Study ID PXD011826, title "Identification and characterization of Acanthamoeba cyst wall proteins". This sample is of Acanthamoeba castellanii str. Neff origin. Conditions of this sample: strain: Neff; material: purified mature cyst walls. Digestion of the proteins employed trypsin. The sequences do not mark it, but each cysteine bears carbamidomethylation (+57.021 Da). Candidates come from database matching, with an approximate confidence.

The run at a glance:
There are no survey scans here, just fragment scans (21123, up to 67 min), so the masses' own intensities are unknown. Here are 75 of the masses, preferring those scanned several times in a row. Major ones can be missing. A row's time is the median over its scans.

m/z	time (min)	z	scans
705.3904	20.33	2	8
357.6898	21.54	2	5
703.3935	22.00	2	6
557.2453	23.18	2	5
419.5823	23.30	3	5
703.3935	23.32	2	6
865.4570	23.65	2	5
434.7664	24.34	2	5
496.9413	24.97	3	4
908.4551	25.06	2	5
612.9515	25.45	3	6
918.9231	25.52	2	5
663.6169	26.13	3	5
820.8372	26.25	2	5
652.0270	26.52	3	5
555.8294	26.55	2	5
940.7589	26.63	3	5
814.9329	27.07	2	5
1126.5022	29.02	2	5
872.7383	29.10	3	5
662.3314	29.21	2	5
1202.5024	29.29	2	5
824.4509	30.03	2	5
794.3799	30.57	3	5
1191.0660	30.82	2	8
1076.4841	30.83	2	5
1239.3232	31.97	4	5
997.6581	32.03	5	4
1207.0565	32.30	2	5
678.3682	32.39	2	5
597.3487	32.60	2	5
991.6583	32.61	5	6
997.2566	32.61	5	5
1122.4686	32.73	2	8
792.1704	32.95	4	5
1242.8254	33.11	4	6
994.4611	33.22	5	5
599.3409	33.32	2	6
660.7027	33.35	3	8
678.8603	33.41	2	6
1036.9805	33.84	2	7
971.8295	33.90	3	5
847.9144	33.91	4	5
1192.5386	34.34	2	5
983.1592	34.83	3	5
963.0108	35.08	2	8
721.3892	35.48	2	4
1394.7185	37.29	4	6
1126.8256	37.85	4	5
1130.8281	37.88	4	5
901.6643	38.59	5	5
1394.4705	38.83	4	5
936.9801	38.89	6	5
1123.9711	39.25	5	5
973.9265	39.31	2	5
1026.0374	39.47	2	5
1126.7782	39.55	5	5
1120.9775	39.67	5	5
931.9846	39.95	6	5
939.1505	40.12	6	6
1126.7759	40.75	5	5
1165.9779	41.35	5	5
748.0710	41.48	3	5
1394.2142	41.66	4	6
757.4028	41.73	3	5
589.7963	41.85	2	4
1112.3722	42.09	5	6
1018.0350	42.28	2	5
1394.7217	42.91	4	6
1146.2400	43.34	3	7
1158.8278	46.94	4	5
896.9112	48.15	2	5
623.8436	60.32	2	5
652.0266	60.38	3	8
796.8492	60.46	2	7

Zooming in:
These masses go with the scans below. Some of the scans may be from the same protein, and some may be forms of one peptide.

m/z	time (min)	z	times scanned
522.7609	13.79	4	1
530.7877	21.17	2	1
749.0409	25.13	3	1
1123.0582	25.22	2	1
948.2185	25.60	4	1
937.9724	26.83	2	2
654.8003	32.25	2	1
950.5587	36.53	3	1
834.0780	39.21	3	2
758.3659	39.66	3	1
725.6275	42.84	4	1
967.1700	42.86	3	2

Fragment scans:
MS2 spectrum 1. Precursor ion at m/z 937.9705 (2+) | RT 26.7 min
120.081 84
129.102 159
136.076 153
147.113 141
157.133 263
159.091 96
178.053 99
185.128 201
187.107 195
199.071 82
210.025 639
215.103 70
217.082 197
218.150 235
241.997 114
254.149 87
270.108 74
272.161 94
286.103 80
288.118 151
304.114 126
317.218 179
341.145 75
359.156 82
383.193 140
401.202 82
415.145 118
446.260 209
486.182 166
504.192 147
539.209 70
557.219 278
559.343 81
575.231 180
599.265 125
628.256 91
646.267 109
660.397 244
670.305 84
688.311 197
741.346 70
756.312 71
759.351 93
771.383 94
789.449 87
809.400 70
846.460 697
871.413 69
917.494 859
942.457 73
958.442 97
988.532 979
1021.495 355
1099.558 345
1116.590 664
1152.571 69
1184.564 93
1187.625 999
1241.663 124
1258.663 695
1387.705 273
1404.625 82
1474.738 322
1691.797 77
Sequences that fit:
- AISESEAAQAAGETLEVAK	99%
Fragment annotation:
120.081 84 ?
129.102 159 y_1-H2O
136.076 153 ?
147.113 141 y_1
157.133 263 a_2
159.091 96 ?
178.053 99 ?
185.128 201 b_2
187.107 195 ?
199.071 82 int(SE-H2O)
210.025 639 ?
215.103 70 ?
217.082 197 int(SE)
218.150 235 y_2
241.997 114 ?
254.149 87 b_3-H2O
270.108 74 int(SEA-H2O)
272.161 94 b_3
286.103 80 int(SES-H2O)
288.118 151 int(SEA)
304.114 126 int(SES)
317.218 179 y_3
341.145 75 ?
359.156 82 int(SEAA)
383.193 140 b_4-H2O
401.202 82 b_4
415.145 118 ?
446.260 209 y_4
486.182 166 ?
504.192 147 ?
539.209 70 ?
557.219 278 ?
559.343 81 y_5
575.231 180 ?
599.265 125 b_6-H2O
628.256 91 ?
646.267 109 ?
660.397 244 y_6
670.305 84 b_7-H2O
688.311 197 b_7
741.346 70 b_8-H2O
756.312 71 ?
759.351 93 b_8
771.383 94 ?
789.449 87 ?
809.400 70 ?
846.460 697 y_8
871.413 69 ?
917.494 859 y_9
942.457 73 ?
958.442 97 b_10
988.532 979 y_10
1021.495 355 ?
1099.558 345 y_11-NH3
1116.590 664 y_11
1152.571 69 ?
1184.564 93 ?
1187.625 999 y_12
1241.663 124 ?
1258.663 695 y_13
1387.705 273 y_14
1404.625 82 ?
1474.738 322 y_15
1691.797 77 ?

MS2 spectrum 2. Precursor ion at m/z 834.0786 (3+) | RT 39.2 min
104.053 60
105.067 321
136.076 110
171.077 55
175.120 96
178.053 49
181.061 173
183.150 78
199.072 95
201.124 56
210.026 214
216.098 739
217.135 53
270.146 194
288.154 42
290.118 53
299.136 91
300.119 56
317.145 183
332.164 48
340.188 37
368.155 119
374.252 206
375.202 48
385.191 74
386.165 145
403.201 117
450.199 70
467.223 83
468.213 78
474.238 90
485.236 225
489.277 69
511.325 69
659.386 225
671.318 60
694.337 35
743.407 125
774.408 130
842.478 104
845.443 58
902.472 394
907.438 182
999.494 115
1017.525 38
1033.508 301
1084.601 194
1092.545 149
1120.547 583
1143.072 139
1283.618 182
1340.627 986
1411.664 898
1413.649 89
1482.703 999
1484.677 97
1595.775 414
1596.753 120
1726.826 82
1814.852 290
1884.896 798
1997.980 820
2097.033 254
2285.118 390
Sequences that fit:
- SQTSVIASMIAAGYSMGADAVDKAR	99%
Fragment annotation:
104.053 60 immonium M
105.067 321 ?
136.076 110 immonium Y
171.077 55 ?
175.120 96 y_1
178.053 49 ?
181.061 173 ?
183.150 78 ?
199.072 95 b_2-NH3
201.124 56 ?
210.026 214 ?
216.098 739 b_2
217.135 53 ?
270.146 194 int(TSV-H2O)
288.154 42 int(TSV)
290.118 53 int(ASM)
299.136 91 b_3-H2O
300.119 56 b_3-NH3
317.145 183 b_3
332.164 48 int(SMI)
340.188 37 ?
368.155 119 ?
374.252 206 y_3
375.202 48 ?
385.191 74 ?
386.165 145 b_4-H2O
403.201 117 int(IASM)
450.199 70 ?
467.223 83 ?
468.213 78 ?
474.238 90 ?
485.236 225 b_5-H2O
489.277 69 y_4
511.325 69 ?
659.386 225 y_6
671.318 60 ?
694.337 35 ?
743.407 125 ?
774.408 130 b_8
842.478 104 ?
845.443 58 y_8
902.472 394 y_9
907.438 182 y_18²⁺
999.494 115 y_20²⁺
1017.525 38 ?
1033.508 301 y_10
1084.601 194 ?
1092.545 149 y_22²⁺
1120.547 583 y_11
1143.072 139 y_23²⁺
1283.618 182 y_12
1340.627 986 y_13
1411.664 898 y_14
1413.649 89 ?
1482.703 999 y_15
1484.677 97 ?
1595.775 414 y_16
1596.753 120 ?
1726.826 82 b_18
1814.852 290 ?
1884.896 798 y_19
1997.980 820 y_20
2097.033 254 y_21
2285.118 390 y_23

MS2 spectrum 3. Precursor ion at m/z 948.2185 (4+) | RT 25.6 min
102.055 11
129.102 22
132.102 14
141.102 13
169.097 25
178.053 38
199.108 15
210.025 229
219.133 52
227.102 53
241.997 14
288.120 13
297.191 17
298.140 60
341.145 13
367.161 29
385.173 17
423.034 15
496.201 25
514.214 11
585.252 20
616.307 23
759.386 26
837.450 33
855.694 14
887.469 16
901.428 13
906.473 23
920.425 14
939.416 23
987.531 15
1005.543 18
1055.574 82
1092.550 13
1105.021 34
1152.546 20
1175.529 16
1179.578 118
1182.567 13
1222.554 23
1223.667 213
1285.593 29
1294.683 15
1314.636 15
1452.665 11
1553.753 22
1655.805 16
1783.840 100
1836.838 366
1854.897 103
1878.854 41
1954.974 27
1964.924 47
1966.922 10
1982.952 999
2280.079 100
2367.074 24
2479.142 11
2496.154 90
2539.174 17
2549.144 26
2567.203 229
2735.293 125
Sequences that fit:
- KAGPFDGIDEQRPAATEAQPEASEAPAPAKPQDTVSL	90%
Fragment annotation:
102.055 11 immonium E
129.102 22 ?
132.102 14 y_1
141.102 13 ?
169.097 25 b_4-NH3²⁺
178.053 38 ?
199.108 15 int(PE-CO)
210.025 229 ?
219.133 52 y_2
227.102 53 int(PE)
241.997 14 ?
288.120 13 int(EAS)
297.191 17 int(PAK)
298.140 60 int(PEA)
341.145 13 int(PQD)
367.161 29 ?
385.173 17 int(PEAS)
423.034 15 ?
496.201 25 ?
514.214 11 int(PEASE)
585.252 20 int(PEASEA)
616.307 23 b_6
759.386 26 y_7
837.450 33 ?
855.694 14 ?
887.469 16 y_8
901.428 13 b_9
906.473 23 ?
920.425 14 ?
939.416 23 ?
987.531 15 ?
1005.543 18 ?
1055.574 82 y_10
1092.550 13 ?
1105.021 34 b_21²⁺
1152.546 20 ?
1175.529 16 b_23-NH3²⁺
1179.578 118 ?
1182.567 13 ?
1222.554 23 ?
1223.667 213 y_12
1285.593 29 ?
1294.683 15 y_13
1314.636 15 b_12
1452.665 11 ?
1553.753 22 b_15
1655.805 16 ?
1783.840 100 b_17
1836.838 366 ?
1854.897 103 b_18
1878.854 41 ?
1954.974 27 ?
1964.924 47 b_19-H2O
1966.922 10 ?
1982.952 999 b_19
2280.079 100 b_22
2367.074 24 b_23
2479.142 11 b_24-NH3
2496.154 90 b_24
2539.174 17 ?
2549.144 26 b_25-H2O
2567.203 229 b_25
2735.293 125 b_27

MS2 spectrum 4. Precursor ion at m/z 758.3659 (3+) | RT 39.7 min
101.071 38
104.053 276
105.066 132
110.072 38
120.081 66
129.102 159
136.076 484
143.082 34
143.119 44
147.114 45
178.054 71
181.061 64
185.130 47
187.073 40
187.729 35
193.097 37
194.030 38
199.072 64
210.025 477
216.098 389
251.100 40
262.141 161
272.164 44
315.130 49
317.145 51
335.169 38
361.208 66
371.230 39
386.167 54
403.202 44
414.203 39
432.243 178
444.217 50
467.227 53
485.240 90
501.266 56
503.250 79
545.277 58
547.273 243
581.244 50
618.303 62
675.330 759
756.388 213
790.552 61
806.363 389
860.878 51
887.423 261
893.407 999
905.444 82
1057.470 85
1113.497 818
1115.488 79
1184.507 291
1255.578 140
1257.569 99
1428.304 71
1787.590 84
Against scan 2, the neutral mass is about 227.14 Da lighter. Recurring here: scan 2's b_2 and b_3. Moved by the same mass: that scan's y_3 to 147.114 (y_1 here), y_4 to 262.141 (y_2 here), y_6 to 432.243 (y_4 here), y_8 to 618.303 (y_6 here), y_9 to 675.330 (y_7 here).
Sequences that fit:
- SQTSVIASMIAAGYSMGADAVDK	99%
Fragment annotation:
101.071 38 immonium Q
104.053 276 immonium M
105.066 132 ?
110.072 38 ?
120.081 66 ?
129.102 159 y_1-H2O
136.076 484 immonium Y
143.082 34 int(AA)
143.119 44 ?
147.114 45 y_1
178.054 71 ?
181.061 64 ?
185.130 47 int(IA)
187.073 40 int(AD)
187.729 35 ?
193.097 37 ?
194.030 38 ?
199.072 64 b_2-NH3
210.025 477 ?
216.098 389 b_2
251.100 40 ?
262.141 161 y_2
272.164 44 ?
315.130 49 int(GADA)
317.145 51 b_3
335.169 38 ?
361.208 66 y_3
371.230 39 int(SVIA)
386.167 54 b_4-H2O
403.202 44 int(IASM)
414.203 39 ?
432.243 178 y_4
444.217 50 ?
467.227 53 ?
485.240 90 b_5-H2O
501.266 56 ?
503.250 79 b_5
545.277 58 ?
547.273 243 y_5
581.244 50 ?
618.303 62 y_6
675.330 759 y_7
756.388 213 b_8-H2O
790.552 61 ?
806.363 389 y_8
860.878 51 ?
887.423 261 b_9-H2O
893.407 999 y_9
905.444 82 b_9
1057.470 85 ?
1113.497 818 y_11
1115.488 79 ?
1184.507 291 y_12
1255.578 140 y_13
1257.569 99 ?
1428.304 71 ?
1787.590 84 ?

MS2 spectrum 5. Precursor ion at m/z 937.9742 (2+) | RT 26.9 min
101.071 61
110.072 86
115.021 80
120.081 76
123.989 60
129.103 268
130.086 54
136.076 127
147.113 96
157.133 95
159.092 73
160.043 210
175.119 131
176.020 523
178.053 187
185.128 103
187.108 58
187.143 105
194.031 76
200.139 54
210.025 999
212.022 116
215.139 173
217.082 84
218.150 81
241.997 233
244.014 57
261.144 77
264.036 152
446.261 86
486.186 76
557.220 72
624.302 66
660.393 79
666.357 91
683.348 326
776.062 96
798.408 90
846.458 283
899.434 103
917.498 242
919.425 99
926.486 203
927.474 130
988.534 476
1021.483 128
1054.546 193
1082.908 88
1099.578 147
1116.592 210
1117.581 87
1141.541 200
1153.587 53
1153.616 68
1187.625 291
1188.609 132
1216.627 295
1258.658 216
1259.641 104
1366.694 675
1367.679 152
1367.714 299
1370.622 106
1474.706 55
Same precursor as scan 1 and at about the same time. The peaks in common include scan 1's y_4, y_6, y_8, y_9, y_10, y_11, y_12 and y_13.
Sequences that fit:
- AISESEAAQAAGETLEVAK	99%
Fragment annotation:
101.071 61 immonium Q
110.072 86 ?
115.021 80 ?
120.081 76 ?
123.989 60 ?
129.103 268 y_1-H2O
130.086 54 y_1-NH3
136.076 127 ?
147.113 96 y_1
157.133 95 a_2
159.092 73 ?
160.043 210 ?
175.119 131 ?
176.020 523 ?
178.053 187 ?
185.128 103 b_2
187.108 58 ?
187.143 105 ?
194.031 76 ?
200.139 54 y_2-H2O
210.025 999 ?
212.022 116 ?
215.139 173 ?
217.082 84 ?
218.150 81 y_2
241.997 233 ?
244.014 57 ?
261.144 77 ?
264.036 152 ?
446.261 86 y_4
486.186 76 ?
557.220 72 ?
624.302 66 ?
660.393 79 y_6
666.357 91 ?
683.348 326 ?
776.062 96 ?
798.408 90 ?
846.458 283 y_8
899.434 103 ?
917.498 242 y_9
919.425 99 ?
926.486 203 ?
927.474 130 ?
988.534 476 y_10
1021.483 128 ?
1054.546 193 ?
1082.908 88 ?
1099.578 147 ?
1116.592 210 y_11
1117.581 87 ?
1141.541 200 ?
1153.587 53 ?
1153.616 68 ?
1187.625 291 y_12
1188.609 132 ?
1216.627 295 ?
1258.658 216 y_13
1259.641 104 ?
1366.694 675 ?
1367.679 152 ?
1367.714 299 ?
1370.622 106 ?
1474.706 55 ?

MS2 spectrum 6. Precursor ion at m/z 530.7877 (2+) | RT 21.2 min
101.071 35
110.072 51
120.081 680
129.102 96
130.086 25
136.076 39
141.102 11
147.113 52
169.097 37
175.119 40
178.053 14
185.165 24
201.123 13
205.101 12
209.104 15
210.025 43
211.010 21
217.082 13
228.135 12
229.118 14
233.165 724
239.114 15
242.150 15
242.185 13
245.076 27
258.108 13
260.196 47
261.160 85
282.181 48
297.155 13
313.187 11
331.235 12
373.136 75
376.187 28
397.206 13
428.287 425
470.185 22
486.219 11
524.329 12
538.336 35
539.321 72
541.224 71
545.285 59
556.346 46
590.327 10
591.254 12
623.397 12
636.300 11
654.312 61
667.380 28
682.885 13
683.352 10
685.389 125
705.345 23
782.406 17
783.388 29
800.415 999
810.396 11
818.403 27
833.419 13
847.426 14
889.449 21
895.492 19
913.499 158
Sequences that fit:
- FIDEQPALK	99%
Fragment annotation:
101.071 35 immonium Q
110.072 51 ?
120.081 680 immonium F
129.102 96 y_1-H2O
130.086 25 y_1-NH3
136.076 39 ?
141.102 11 int(PA-CO)
147.113 52 y_1
169.097 37 int(PA)
175.119 40 ?
178.053 14 ?
185.165 24 ?
201.123 13 int(ID-CO)
205.101 12 ?
209.104 15 ?
210.025 43 ?
211.010 21 ?
217.082 13 int(DE-CO)
228.135 12 ?
229.118 14 int(ID)
233.165 724 a_2
239.114 15 ?
242.150 15 ?
242.185 13 y_2-H2O
245.076 27 int(DE)
258.108 13 int(EQ)
260.196 47 y_2
261.160 85 b_2
282.181 48 int(PAL)
297.155 13 int(QPA)
313.187 11 ?
331.235 12 y_3
373.136 75 int(DEQ)
376.187 28 b_3
397.206 13 ?
428.287 425 y_4
470.185 22 int(DEQP)
486.219 11 int(IDEQ)
524.329 12 ?
538.336 35 ?
539.321 72 y_5-NH3
541.224 71 ?
545.285 59 ?
556.346 46 y_5
590.327 10 ?
591.254 12 ?
623.397 12 ?
636.300 11 ?
654.312 61 ?
667.380 28 y_6-H2O
682.885 13 ?
683.352 10 ?
685.389 125 y_6
705.345 23 ?
782.406 17 y_7-H2O
783.388 29 y_7-NH3
800.415 999 y_7
810.396 11 ?
818.403 27 ?
833.419 13 ?
847.426 14 ?
889.449 21 ?
895.492 19 y_8-H2O
913.499 158 y_8

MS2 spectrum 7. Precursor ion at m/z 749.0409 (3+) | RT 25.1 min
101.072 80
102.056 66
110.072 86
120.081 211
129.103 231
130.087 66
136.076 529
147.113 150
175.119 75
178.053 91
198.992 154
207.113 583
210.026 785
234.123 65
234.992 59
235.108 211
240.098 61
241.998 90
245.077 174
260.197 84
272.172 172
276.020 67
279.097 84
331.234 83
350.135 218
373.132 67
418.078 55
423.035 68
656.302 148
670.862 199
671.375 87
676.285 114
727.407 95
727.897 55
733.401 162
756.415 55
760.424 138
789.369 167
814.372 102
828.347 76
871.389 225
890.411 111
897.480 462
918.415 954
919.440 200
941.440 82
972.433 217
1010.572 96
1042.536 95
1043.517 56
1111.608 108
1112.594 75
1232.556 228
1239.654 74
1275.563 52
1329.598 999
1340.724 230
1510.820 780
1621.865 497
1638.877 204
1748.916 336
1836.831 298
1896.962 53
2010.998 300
Sequences that fit:
- AYDEQQGITQTIHAQTEALK	99%
Fragment annotation:
101.072 80 immonium Q
102.056 66 immonium E
110.072 86 immonium H
120.081 211 ?
129.103 231 y_1-H2O
130.087 66 y_1-NH3
136.076 529 immonium Y
147.113 150 y_1
175.119 75 ?
178.053 91 ?
198.992 154 ?
207.113 583 a_2
210.026 785 ?
234.123 65 ?
234.992 59 ?
235.108 211 b_2
240.098 61 ?
241.998 90 ?
245.077 174 int(DE)
260.197 84 y_2
272.172 172 ?
276.020 67 ?
279.097 84 int(YD)
331.234 83 y_3
350.135 218 b_3
373.132 67 ?
418.078 55 ?
423.035 68 ?
656.302 148 ?
670.862 199 y_12²⁺
671.375 87 y_6-H2O
676.285 114 ?
727.407 95 y_13²⁺
727.897 55 ?
733.401 162 ?
756.415 55 ?
760.424 138 y_7
789.369 167 ?
814.372 102 ?
828.347 76 ?
871.389 225 ?
890.411 111 ?
897.480 462 y_8
918.415 954 ?
919.440 200 ?
941.440 82 ?
972.433 217 ?
1010.572 96 y_9
1042.536 95 ?
1043.517 56 ?
1111.608 108 y_10
1112.594 75 ?
1232.556 228 ?
1239.654 74 y_11
1275.563 52 ?
1329.598 999 ?
1340.724 230 y_12
1510.820 780 y_14
1621.865 497 y_15-NH3
1638.877 204 y_15
1748.916 336 y_16-H2O
1836.831 298 ?
1896.962 53 ?
2010.998 300 y_18

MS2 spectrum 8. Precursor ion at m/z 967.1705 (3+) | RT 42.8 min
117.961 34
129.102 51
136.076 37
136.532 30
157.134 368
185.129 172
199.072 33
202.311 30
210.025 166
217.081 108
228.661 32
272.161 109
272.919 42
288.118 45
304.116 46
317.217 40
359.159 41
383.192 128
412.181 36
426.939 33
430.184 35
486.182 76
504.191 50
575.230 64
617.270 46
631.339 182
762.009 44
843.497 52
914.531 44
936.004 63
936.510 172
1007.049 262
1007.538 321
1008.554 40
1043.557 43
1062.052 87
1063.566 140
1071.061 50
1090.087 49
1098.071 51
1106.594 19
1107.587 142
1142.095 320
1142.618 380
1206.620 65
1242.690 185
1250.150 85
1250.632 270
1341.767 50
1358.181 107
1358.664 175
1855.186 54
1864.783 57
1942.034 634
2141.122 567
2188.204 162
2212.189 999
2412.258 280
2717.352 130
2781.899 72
Relative to scan 5, the neutral mass is about 1024.56 Da heavier. The peaks in common include that scan's b_2. Shifted by that mass: scan 5's y_2 to 1242.690 (y_13 here), y_9 to 1942.034 (y_20 here), y_11 to 2141.122 (y_22 here), y_12 to 2212.189 (y_23 here).
Sequences that fit:
- AISESEAAQAAGETLEVAKEAIVGAADAVK	99%
Fragment annotation:
117.961 34 ?
129.102 51 y_1-H2O
136.076 37 ?
136.532 30 ?
157.134 368 a_2
185.129 172 b_2
199.072 33 int(SE-H2O)
202.311 30 ?
210.025 166 ?
217.081 108 int(SE)
228.661 32 ?
272.161 109 b_3
272.919 42 ?
288.118 45 int(SEA)
304.116 46 int(SES)
317.217 40 y_3
359.159 41 ?
383.192 128 b_4-H2O
412.181 36 ?
426.939 33 ?
430.184 35 ?
486.182 76 ?
504.191 50 ?
575.230 64 ?
617.270 46 b_6
631.339 182 y_7
762.009 44 ?
843.497 52 y_9
914.531 44 y_10
936.004 63 y_19²⁺
936.510 172 ?
1007.049 262 y_21²⁺
1007.538 321 ?
1008.554 40 ?
1043.557 43 y_11
1062.052 87 y_22-H2O²⁺
1063.566 140 ?
1071.061 50 y_22²⁺
1090.087 49 ?
1098.071 51 y_23-NH3²⁺
1106.594 19 y_23²⁺
1107.587 142 ?
1142.095 320 y_24²⁺
1142.618 380 ?
1206.620 65 y_25²⁺
1242.690 185 y_13
1250.150 85 y_26²⁺
1250.632 270 ?
1341.767 50 y_14
1358.181 107 y_28²⁺
1358.664 175 ?
1855.186 54 ?
1864.783 57 ?
1942.034 634 y_20
2141.122 567 y_22
2188.204 162 ?
2212.189 999 y_23
2412.258 280 y_25
2717.352 130 ?
2781.899 72 ?

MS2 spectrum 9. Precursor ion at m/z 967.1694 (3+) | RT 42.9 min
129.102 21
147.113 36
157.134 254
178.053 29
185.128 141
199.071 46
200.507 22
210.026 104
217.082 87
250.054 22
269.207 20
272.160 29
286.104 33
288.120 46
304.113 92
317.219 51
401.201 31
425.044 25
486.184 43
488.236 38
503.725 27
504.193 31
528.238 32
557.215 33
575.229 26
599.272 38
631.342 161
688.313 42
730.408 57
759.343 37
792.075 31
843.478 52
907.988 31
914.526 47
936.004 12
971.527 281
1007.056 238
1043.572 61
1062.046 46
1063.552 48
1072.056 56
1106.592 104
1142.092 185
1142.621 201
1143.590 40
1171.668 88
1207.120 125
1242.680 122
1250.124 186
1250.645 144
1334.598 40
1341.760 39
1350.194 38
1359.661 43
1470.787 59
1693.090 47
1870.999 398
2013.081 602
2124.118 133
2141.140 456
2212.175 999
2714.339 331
The same precursor as scan 8 and at about the same time. Shared peaks include scan 8's y_11, y_14, y_19²⁺, y_21²⁺, y_22, y_23, y_23²⁺ and y_24²⁺.
Sequences that fit:
- AISESEAAQAAGETLEVAKEAIVGAADAVK	99%
Fragment annotation:
129.102 21 y_1-H2O
147.113 36 y_1
157.134 254 a_2
178.053 29 ?
185.128 141 b_2
199.071 46 int(SE-H2O)
200.507 22 ?
210.026 104 ?
217.082 87 int(SE)
250.054 22 ?
269.207 20 ?
272.160 29 b_3
286.104 33 int(SES-H2O)
288.120 46 int(SEA)
304.113 92 int(SES)
317.219 51 y_3
401.201 31 b_4
425.044 25 ?
486.184 43 ?
488.236 38 b_5
503.725 27 ?
504.193 31 ?
528.238 32 ?
557.215 33 ?
575.229 26 ?
599.272 38 b_6-H2O
631.342 161 y_7
688.313 42 b_7
730.408 57 y_8
759.343 37 b_8
792.075 31 ?
843.478 52 y_9
907.988 31 ?
914.526 47 y_10
936.004 12 y_19²⁺
971.527 281 y_20²⁺
1007.056 238 y_21²⁺
1043.572 61 y_11
1062.046 46 ?
1063.552 48 ?
1072.056 56 ?
1106.592 104 y_23²⁺
1142.092 185 y_24²⁺
1142.621 201 ?
1143.590 40 ?
1171.668 88 y_12
1207.120 125 ?
1242.680 122 ?
1250.124 186 ?
1250.645 144 ?
1334.598 40 ?
1341.760 39 y_14
1350.194 38 ?
1359.661 43 ?
1470.787 59 y_15
1693.090 47 ?
1870.999 398 y_19
2013.081 602 y_21
2124.118 133 y_22-NH3
2141.140 456 y_22
2212.175 999 y_23
2714.339 331 ?

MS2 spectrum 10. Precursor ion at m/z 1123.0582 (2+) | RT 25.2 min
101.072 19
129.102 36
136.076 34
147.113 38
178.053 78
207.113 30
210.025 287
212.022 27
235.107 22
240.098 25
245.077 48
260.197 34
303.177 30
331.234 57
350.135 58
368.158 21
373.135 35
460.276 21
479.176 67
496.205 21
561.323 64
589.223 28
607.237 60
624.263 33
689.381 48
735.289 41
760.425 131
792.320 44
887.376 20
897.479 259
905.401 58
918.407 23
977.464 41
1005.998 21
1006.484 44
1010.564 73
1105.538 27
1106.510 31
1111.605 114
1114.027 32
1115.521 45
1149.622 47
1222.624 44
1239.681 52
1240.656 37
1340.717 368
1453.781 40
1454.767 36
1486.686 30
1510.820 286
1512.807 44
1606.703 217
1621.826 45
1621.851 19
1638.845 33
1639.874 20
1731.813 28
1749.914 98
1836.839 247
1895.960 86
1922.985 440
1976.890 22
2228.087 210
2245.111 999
The same neutral mass as scan 7, at another charge and at about the same time. Recurring here: that scan's y_3, y_7, y_8, y_9, y_10, y_11, y_12 and y_14.
Sequences that fit:
- AYDEQQGITQTIHAQTEALK	99%
Fragment annotation:
101.072 19 immonium Q
129.102 36 y_1-H2O
136.076 34 immonium Y
147.113 38 y_1
178.053 78 ?
207.113 30 a_2
210.025 287 ?
212.022 27 ?
235.107 22 b_2
240.098 25 ?
245.077 48 int(DE)
260.197 34 y_2
303.177 30 ?
331.234 57 y_3
350.135 58 b_3
368.158 21 ?
373.135 35 int(DEQ)
460.276 21 y_4
479.176 67 b_4
496.205 21 ?
561.323 64 y_5
589.223 28 b_5-H2O
607.237 60 b_5
624.263 33 ?
689.381 48 y_6
735.289 41 b_6
760.425 131 y_7
792.320 44 b_7
887.376 20 b_8-H2O
897.479 259 y_8
905.401 58 b_8
918.407 23 ?
977.464 41 ?
1005.998 21 y_18²⁺
1006.484 44 ?
1010.564 73 y_9
1105.538 27 ?
1106.510 31 ?
1111.605 114 y_10
1114.027 32 ?
1115.521 45 ?
1149.622 47 ?
1222.624 44 ?
1239.681 52 y_11
1240.656 37 ?
1340.717 368 y_12
1453.781 40 y_13
1454.767 36 ?
1486.686 30 ?
1510.820 286 y_14
1512.807 44 ?
1606.703 217 ?
1621.826 45 ?
1621.851 19 y_15-NH3
1638.845 33 ?
1639.874 20 ?
1731.813 28 ?
1749.914 98 y_16-NH3
1836.839 247 ?
1895.960 86 y_17
1922.985 440 ?
1976.890 22 ?
2228.087 210 ?
2245.111 999 parent

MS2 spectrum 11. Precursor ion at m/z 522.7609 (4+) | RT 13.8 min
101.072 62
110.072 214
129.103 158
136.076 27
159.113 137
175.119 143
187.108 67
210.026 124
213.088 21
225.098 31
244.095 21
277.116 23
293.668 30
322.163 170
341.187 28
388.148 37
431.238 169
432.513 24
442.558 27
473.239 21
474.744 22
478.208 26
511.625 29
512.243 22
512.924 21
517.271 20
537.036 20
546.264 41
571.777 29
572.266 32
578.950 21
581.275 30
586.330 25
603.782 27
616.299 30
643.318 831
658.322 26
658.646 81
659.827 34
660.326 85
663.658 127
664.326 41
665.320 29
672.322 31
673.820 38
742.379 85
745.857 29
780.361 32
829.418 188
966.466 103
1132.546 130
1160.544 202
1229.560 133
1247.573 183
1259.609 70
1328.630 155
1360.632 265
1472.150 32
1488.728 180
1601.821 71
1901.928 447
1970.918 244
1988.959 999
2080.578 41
Sequences that fit:
- VSGDQIKHQEHSVPDQQR	99%
Fragment annotation:
101.072 62 immonium Q
110.072 214 immonium H
129.103 158 ?
136.076 27 ?
159.113 137 a_2
175.119 143 y_1
187.108 67 b_2
210.026 124 ?
213.088 21 int(PD)
225.098 31 int(HS)
244.095 21 int(DQ)
277.116 23 ?
293.668 30 ?
322.163 170 y_5²⁺
341.187 28 ?
388.148 37 int(SGDQ)
431.238 169 y_3
432.513 24 ?
442.558 27 ?
473.239 21 ?
474.744 22 ?
478.208 26 ?
511.625 29 ?
512.243 22 ?
512.924 21 ?
517.271 20 ?
537.036 20 ?
546.264 41 y_4
571.777 29 ?
572.266 32 ?
578.950 21 ?
581.275 30 ?
586.330 25 ?
603.782 27 y_10-NH3²⁺
616.299 30 ?
643.318 831 y_5
658.322 26 ?
658.646 81 ?
659.827 34 ?
660.326 85 ?
663.658 127 y_17³⁺
664.326 41 ?
665.320 29 b_12-NH3²⁺
672.322 31 ?
673.820 38 b_12²⁺
742.379 85 y_6
745.857 29 ?
780.361 32 ?
829.418 188 y_7
966.466 103 y_8
1132.546 130 ?
1160.544 202 ?
1229.560 133 ?
1247.573 183 ?
1259.609 70 b_11
1328.630 155 b_12-H2O
1360.632 265 y_11
1472.150 32 ?
1488.728 180 y_12
1601.821 71 y_13
1901.928 447 y_16
1970.918 244 ?
1988.959 999 y_17
2080.578 41 ?

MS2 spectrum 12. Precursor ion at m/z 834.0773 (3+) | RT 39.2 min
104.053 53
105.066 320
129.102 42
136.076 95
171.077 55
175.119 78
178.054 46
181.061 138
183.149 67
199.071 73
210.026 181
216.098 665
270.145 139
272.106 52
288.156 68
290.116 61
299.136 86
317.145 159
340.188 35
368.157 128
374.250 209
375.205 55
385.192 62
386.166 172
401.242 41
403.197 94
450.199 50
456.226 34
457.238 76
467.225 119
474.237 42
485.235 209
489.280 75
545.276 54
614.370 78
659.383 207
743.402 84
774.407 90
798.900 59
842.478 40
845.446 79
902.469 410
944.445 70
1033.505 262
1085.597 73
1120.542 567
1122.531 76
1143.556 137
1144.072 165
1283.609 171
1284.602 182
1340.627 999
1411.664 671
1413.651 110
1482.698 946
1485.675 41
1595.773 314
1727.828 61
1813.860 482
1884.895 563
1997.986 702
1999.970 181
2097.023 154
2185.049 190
Same precursor as scan 2 and at about the same time. Shared peaks include scan 2's y_11, y_12, y_13, y_14, y_15, y_16, y_19 and y_20.
Sequences that fit:
- SQTSVIASMIAAGYSMGADAVDKAR	99%
Fragment annotation:
104.053 53 immonium M
105.066 320 ?
129.102 42 ?
136.076 95 immonium Y
171.077 55 ?
175.119 78 y_1
178.054 46 ?
181.061 138 ?
183.149 67 ?
199.071 73 b_2-NH3
210.026 181 ?
216.098 665 b_2
270.145 139 int(TSV-H2O)
272.106 52 int(ASM-H2O)
288.156 68 int(TSV)
290.116 61 int(ASM)
299.136 86 b_3-H2O
317.145 159 b_3
340.188 35 ?
368.157 128 ?
374.250 209 y_3
375.205 55 ?
385.192 62 ?
386.166 172 b_4-H2O
401.242 41 int(TSVI)
403.197 94 ?
450.199 50 ?
456.226 34 ?
457.238 76 ?
467.225 119 ?
474.237 42 ?
485.235 209 b_5-H2O
489.280 75 y_4
545.276 54 ?
614.370 78 ?
659.383 207 y_6
743.402 84 ?
774.407 90 b_8
798.900 59 ?
842.478 40 ?
845.446 79 y_8
902.469 410 y_9
944.445 70 ?
1033.505 262 y_10
1085.597 73 ?
1120.542 567 y_11
1122.531 76 ?
1143.556 137 ?
1144.072 165 ?
1283.609 171 y_12
1284.602 182 y_12 iso1
1340.627 999 y_13
1411.664 671 y_14
1413.651 110 ?
1482.698 946 y_15
1485.675 41 ?
1595.773 314 y_16
1727.828 61 ?
1813.860 482 y_18
1884.895 563 y_19
1997.986 702 y_20
1999.970 181 ?
2097.023 154 ?
2185.049 190 ?

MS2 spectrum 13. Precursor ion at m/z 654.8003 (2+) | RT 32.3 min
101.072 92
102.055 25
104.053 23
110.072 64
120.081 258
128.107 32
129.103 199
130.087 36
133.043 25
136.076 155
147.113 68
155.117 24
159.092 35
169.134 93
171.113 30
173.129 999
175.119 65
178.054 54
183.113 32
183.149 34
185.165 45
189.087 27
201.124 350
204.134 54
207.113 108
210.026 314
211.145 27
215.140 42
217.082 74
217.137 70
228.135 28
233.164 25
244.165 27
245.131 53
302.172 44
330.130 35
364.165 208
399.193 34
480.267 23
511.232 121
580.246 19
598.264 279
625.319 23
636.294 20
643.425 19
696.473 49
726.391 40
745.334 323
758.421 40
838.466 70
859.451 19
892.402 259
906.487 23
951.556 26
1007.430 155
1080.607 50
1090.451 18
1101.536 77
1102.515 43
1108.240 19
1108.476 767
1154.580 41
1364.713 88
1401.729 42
Sequences that fit:
- TVTDFFSFCGK	99%
Fragment annotation:
101.072 92 ?
102.055 25 ?
104.053 23 ?
110.072 64 ?
120.081 258 immonium F
128.107 32 ?
129.103 199 y_1-H2O
130.087 36 y_1-NH3
133.043 25 immonium C(cam)
136.076 155 ?
147.113 68 y_1
155.117 24 ?
159.092 35 ?
169.134 93 ?
171.113 30 ?
173.129 999 a_2
175.119 65 ?
178.054 54 ?
183.113 32 b_2-H2O
183.149 34 ?
185.165 45 ?
189.087 27 int(TD-CO)
201.124 350 b_2
204.134 54 y_2
207.113 108 ?
210.026 314 ?
211.145 27 ?
215.140 42 ?
217.082 74 int(TD)
217.137 70 ?
228.135 28 ?
233.164 25 ?
244.165 27 ?
245.131 53 ?
302.172 44 b_3
330.130 35 ?
364.165 208 y_3
399.193 34 ?
480.267 23 ?
511.232 121 y_4
580.246 19 ?
598.264 279 y_5
625.319 23 ?
636.294 20 ?
643.425 19 ?
696.473 49 ?
726.391 40 ?
745.334 323 y_6
758.421 40 ?
838.466 70 ?
859.451 19 ?
892.402 259 y_7
906.487 23 ?
951.556 26 ?
1007.430 155 y_8
1080.607 50 ?
1090.451 18 ?
1101.536 77 ?
1102.515 43 ?
1108.240 19 ?
1108.476 767 y_9
1154.580 41 ?
1364.713 88 ?
1401.729 42 ?

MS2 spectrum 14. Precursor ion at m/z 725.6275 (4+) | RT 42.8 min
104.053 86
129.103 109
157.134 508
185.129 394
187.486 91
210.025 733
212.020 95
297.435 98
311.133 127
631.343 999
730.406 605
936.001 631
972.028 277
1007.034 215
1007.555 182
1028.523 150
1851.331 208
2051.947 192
The same neutral mass as scan 9, in a different charge state and at about the same time. The peaks in common include that scan's b_2, y_7, y_8, y_19²⁺ and y_21²⁺.
Sequences that fit:
- AISESEAAQAAGETLEVAKEAIVGAADAVK	60%
Fragment annotation:
104.053 86 ?
129.103 109 y_1-H2O
157.134 508 a_2
185.129 394 b_2
187.486 91 ?
210.025 733 ?
212.020 95 ?
297.435 98 ?
311.133 127 ?
631.343 999 y_7
730.406 605 y_8
936.001 631 y_19²⁺
972.028 277 ?
1007.034 215 y_21²⁺
1007.555 182 ?
1028.523 150 ?
1851.331 208 ?
2051.947 192 ?

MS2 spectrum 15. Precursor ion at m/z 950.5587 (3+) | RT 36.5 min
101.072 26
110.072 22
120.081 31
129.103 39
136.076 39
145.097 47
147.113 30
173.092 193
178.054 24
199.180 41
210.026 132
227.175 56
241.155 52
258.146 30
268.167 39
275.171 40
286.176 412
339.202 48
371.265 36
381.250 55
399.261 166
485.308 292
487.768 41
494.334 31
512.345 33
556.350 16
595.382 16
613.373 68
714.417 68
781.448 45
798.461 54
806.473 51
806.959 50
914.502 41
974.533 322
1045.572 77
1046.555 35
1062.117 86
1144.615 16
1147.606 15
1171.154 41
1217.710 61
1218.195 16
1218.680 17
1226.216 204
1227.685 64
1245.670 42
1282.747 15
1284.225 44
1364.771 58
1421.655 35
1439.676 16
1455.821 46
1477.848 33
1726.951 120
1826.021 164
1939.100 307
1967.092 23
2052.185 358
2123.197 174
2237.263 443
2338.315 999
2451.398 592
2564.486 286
Sequences that fit:
- TALLLTNALIVDRPITVAPYTGAPLQK	99%
Fragment annotation:
101.072 26 immonium Q
110.072 22 ?
120.081 31 ?
129.103 39 y_1-H2O
136.076 39 immonium Y
145.097 47 a_2
147.113 30 y_1
173.092 193 b_2
178.054 24 ?
199.180 41 int(LL-CO)
210.026 132 ?
227.175 56 int(LL)
241.155 52 ?
258.146 30 y_2-NH3
268.167 39 b_3-H2O
275.171 40 y_2
286.176 412 b_3
339.202 48 int(PLQ)
371.265 36 a_4
381.250 55 b_4-H2O
399.261 166 b_4
485.308 292 y_4
487.768 41 y_9²⁺
494.334 31 b_5-H2O
512.345 33 b_5
556.350 16 y_5
595.382 16 b_6-H2O
613.373 68 y_6
714.417 68 y_7
781.448 45 b_8-NH3
798.461 54 ?
806.473 51 ?
806.959 50 ?
914.502 41 ?
974.533 322 y_9
1045.572 77 y_10
1046.555 35 ?
1062.117 86 y_20²⁺
1144.615 16 ?
1147.606 15 ?
1171.154 41 ?
1217.710 61 ?
1218.195 16 ?
1218.680 17 ?
1226.216 204 ?
1227.685 64 y_12-H2O
1245.670 42 ?
1282.747 15 y_24²⁺
1284.225 44 ?
1364.771 58 ?
1421.655 35 ?
1439.676 16 ?
1455.821 46 y_14
1477.848 33 ?
1726.951 120 y_16
1826.021 164 y_17
1939.100 307 y_18
1967.092 23 ?
2052.185 358 y_19
2123.197 174 ?
2237.263 443 ?
2338.315 999 y_22
2451.398 592 y_23
2564.486 286 y_24

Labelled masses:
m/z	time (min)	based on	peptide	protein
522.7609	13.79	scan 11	VSGDQIKHQEHSVPDQQR	RNA recognition motif domain containing protein (L8H0M8)
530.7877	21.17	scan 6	FIDEQPALK	RNA recognition motif domain containing protein (L8H0M8)
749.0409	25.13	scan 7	AYDEQQGITQTIHAQTEALK	RNA recognition motif domain containing protein (L8H0M8)
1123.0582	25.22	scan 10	AYDEQQGITQTIHAQTEALK	RNA recognition motif domain containing protein (L8H0M8)
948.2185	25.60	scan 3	KAGPFDGIDEQRPAATEAQPEASEAPAPAKPQDTVSL	RNA recognition motif domain containing protein (L8H0M8)
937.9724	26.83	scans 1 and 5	AISESEAAQAAGETLEVAK	RNA recognition motif domain containing protein (L8H0M8)
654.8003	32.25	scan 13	TVTDFFSFCGK	RNA recognition motif domain containing protein (L8H0M8)
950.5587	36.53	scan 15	TALLLTNALIVDRPITVAPYTGAPLQK	RNA recognition motif domain containing protein (L8H0M8)
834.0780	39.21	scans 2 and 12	SQTSVIASMIAAGYSMGADAVDKAR	RNA recognition motif domain containing protein (L8H0M8)
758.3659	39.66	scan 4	SQTSVIASMIAAGYSMGADAVDK	RNA recognition motif domain containing protein (L8H0M8)
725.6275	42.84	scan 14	AISESEAAQAAGETLEVAKEAIVGAADAVK (uncertain)	RNA recognition motif domain containing protein (L8H0M8), if the peptide is right
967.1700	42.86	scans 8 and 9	AISESEAAQAAGETLEVAKEAIVGAADAVK	RNA recognition motif domain containing protein (L8H0M8)

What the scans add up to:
- Scans 1, 2, 3, 4, 5, 6, 7, 8, 9, 10, 11, 12, 13 and 15: 10 peptides of RNA recognition motif domain containing protein (ACA1_235920, L8H0M8). These scans cover residues 21-31, 59-85, 97-159, 212-241, 247-255 and 291-327 of its 327 residues. Scan 14 may belong here too.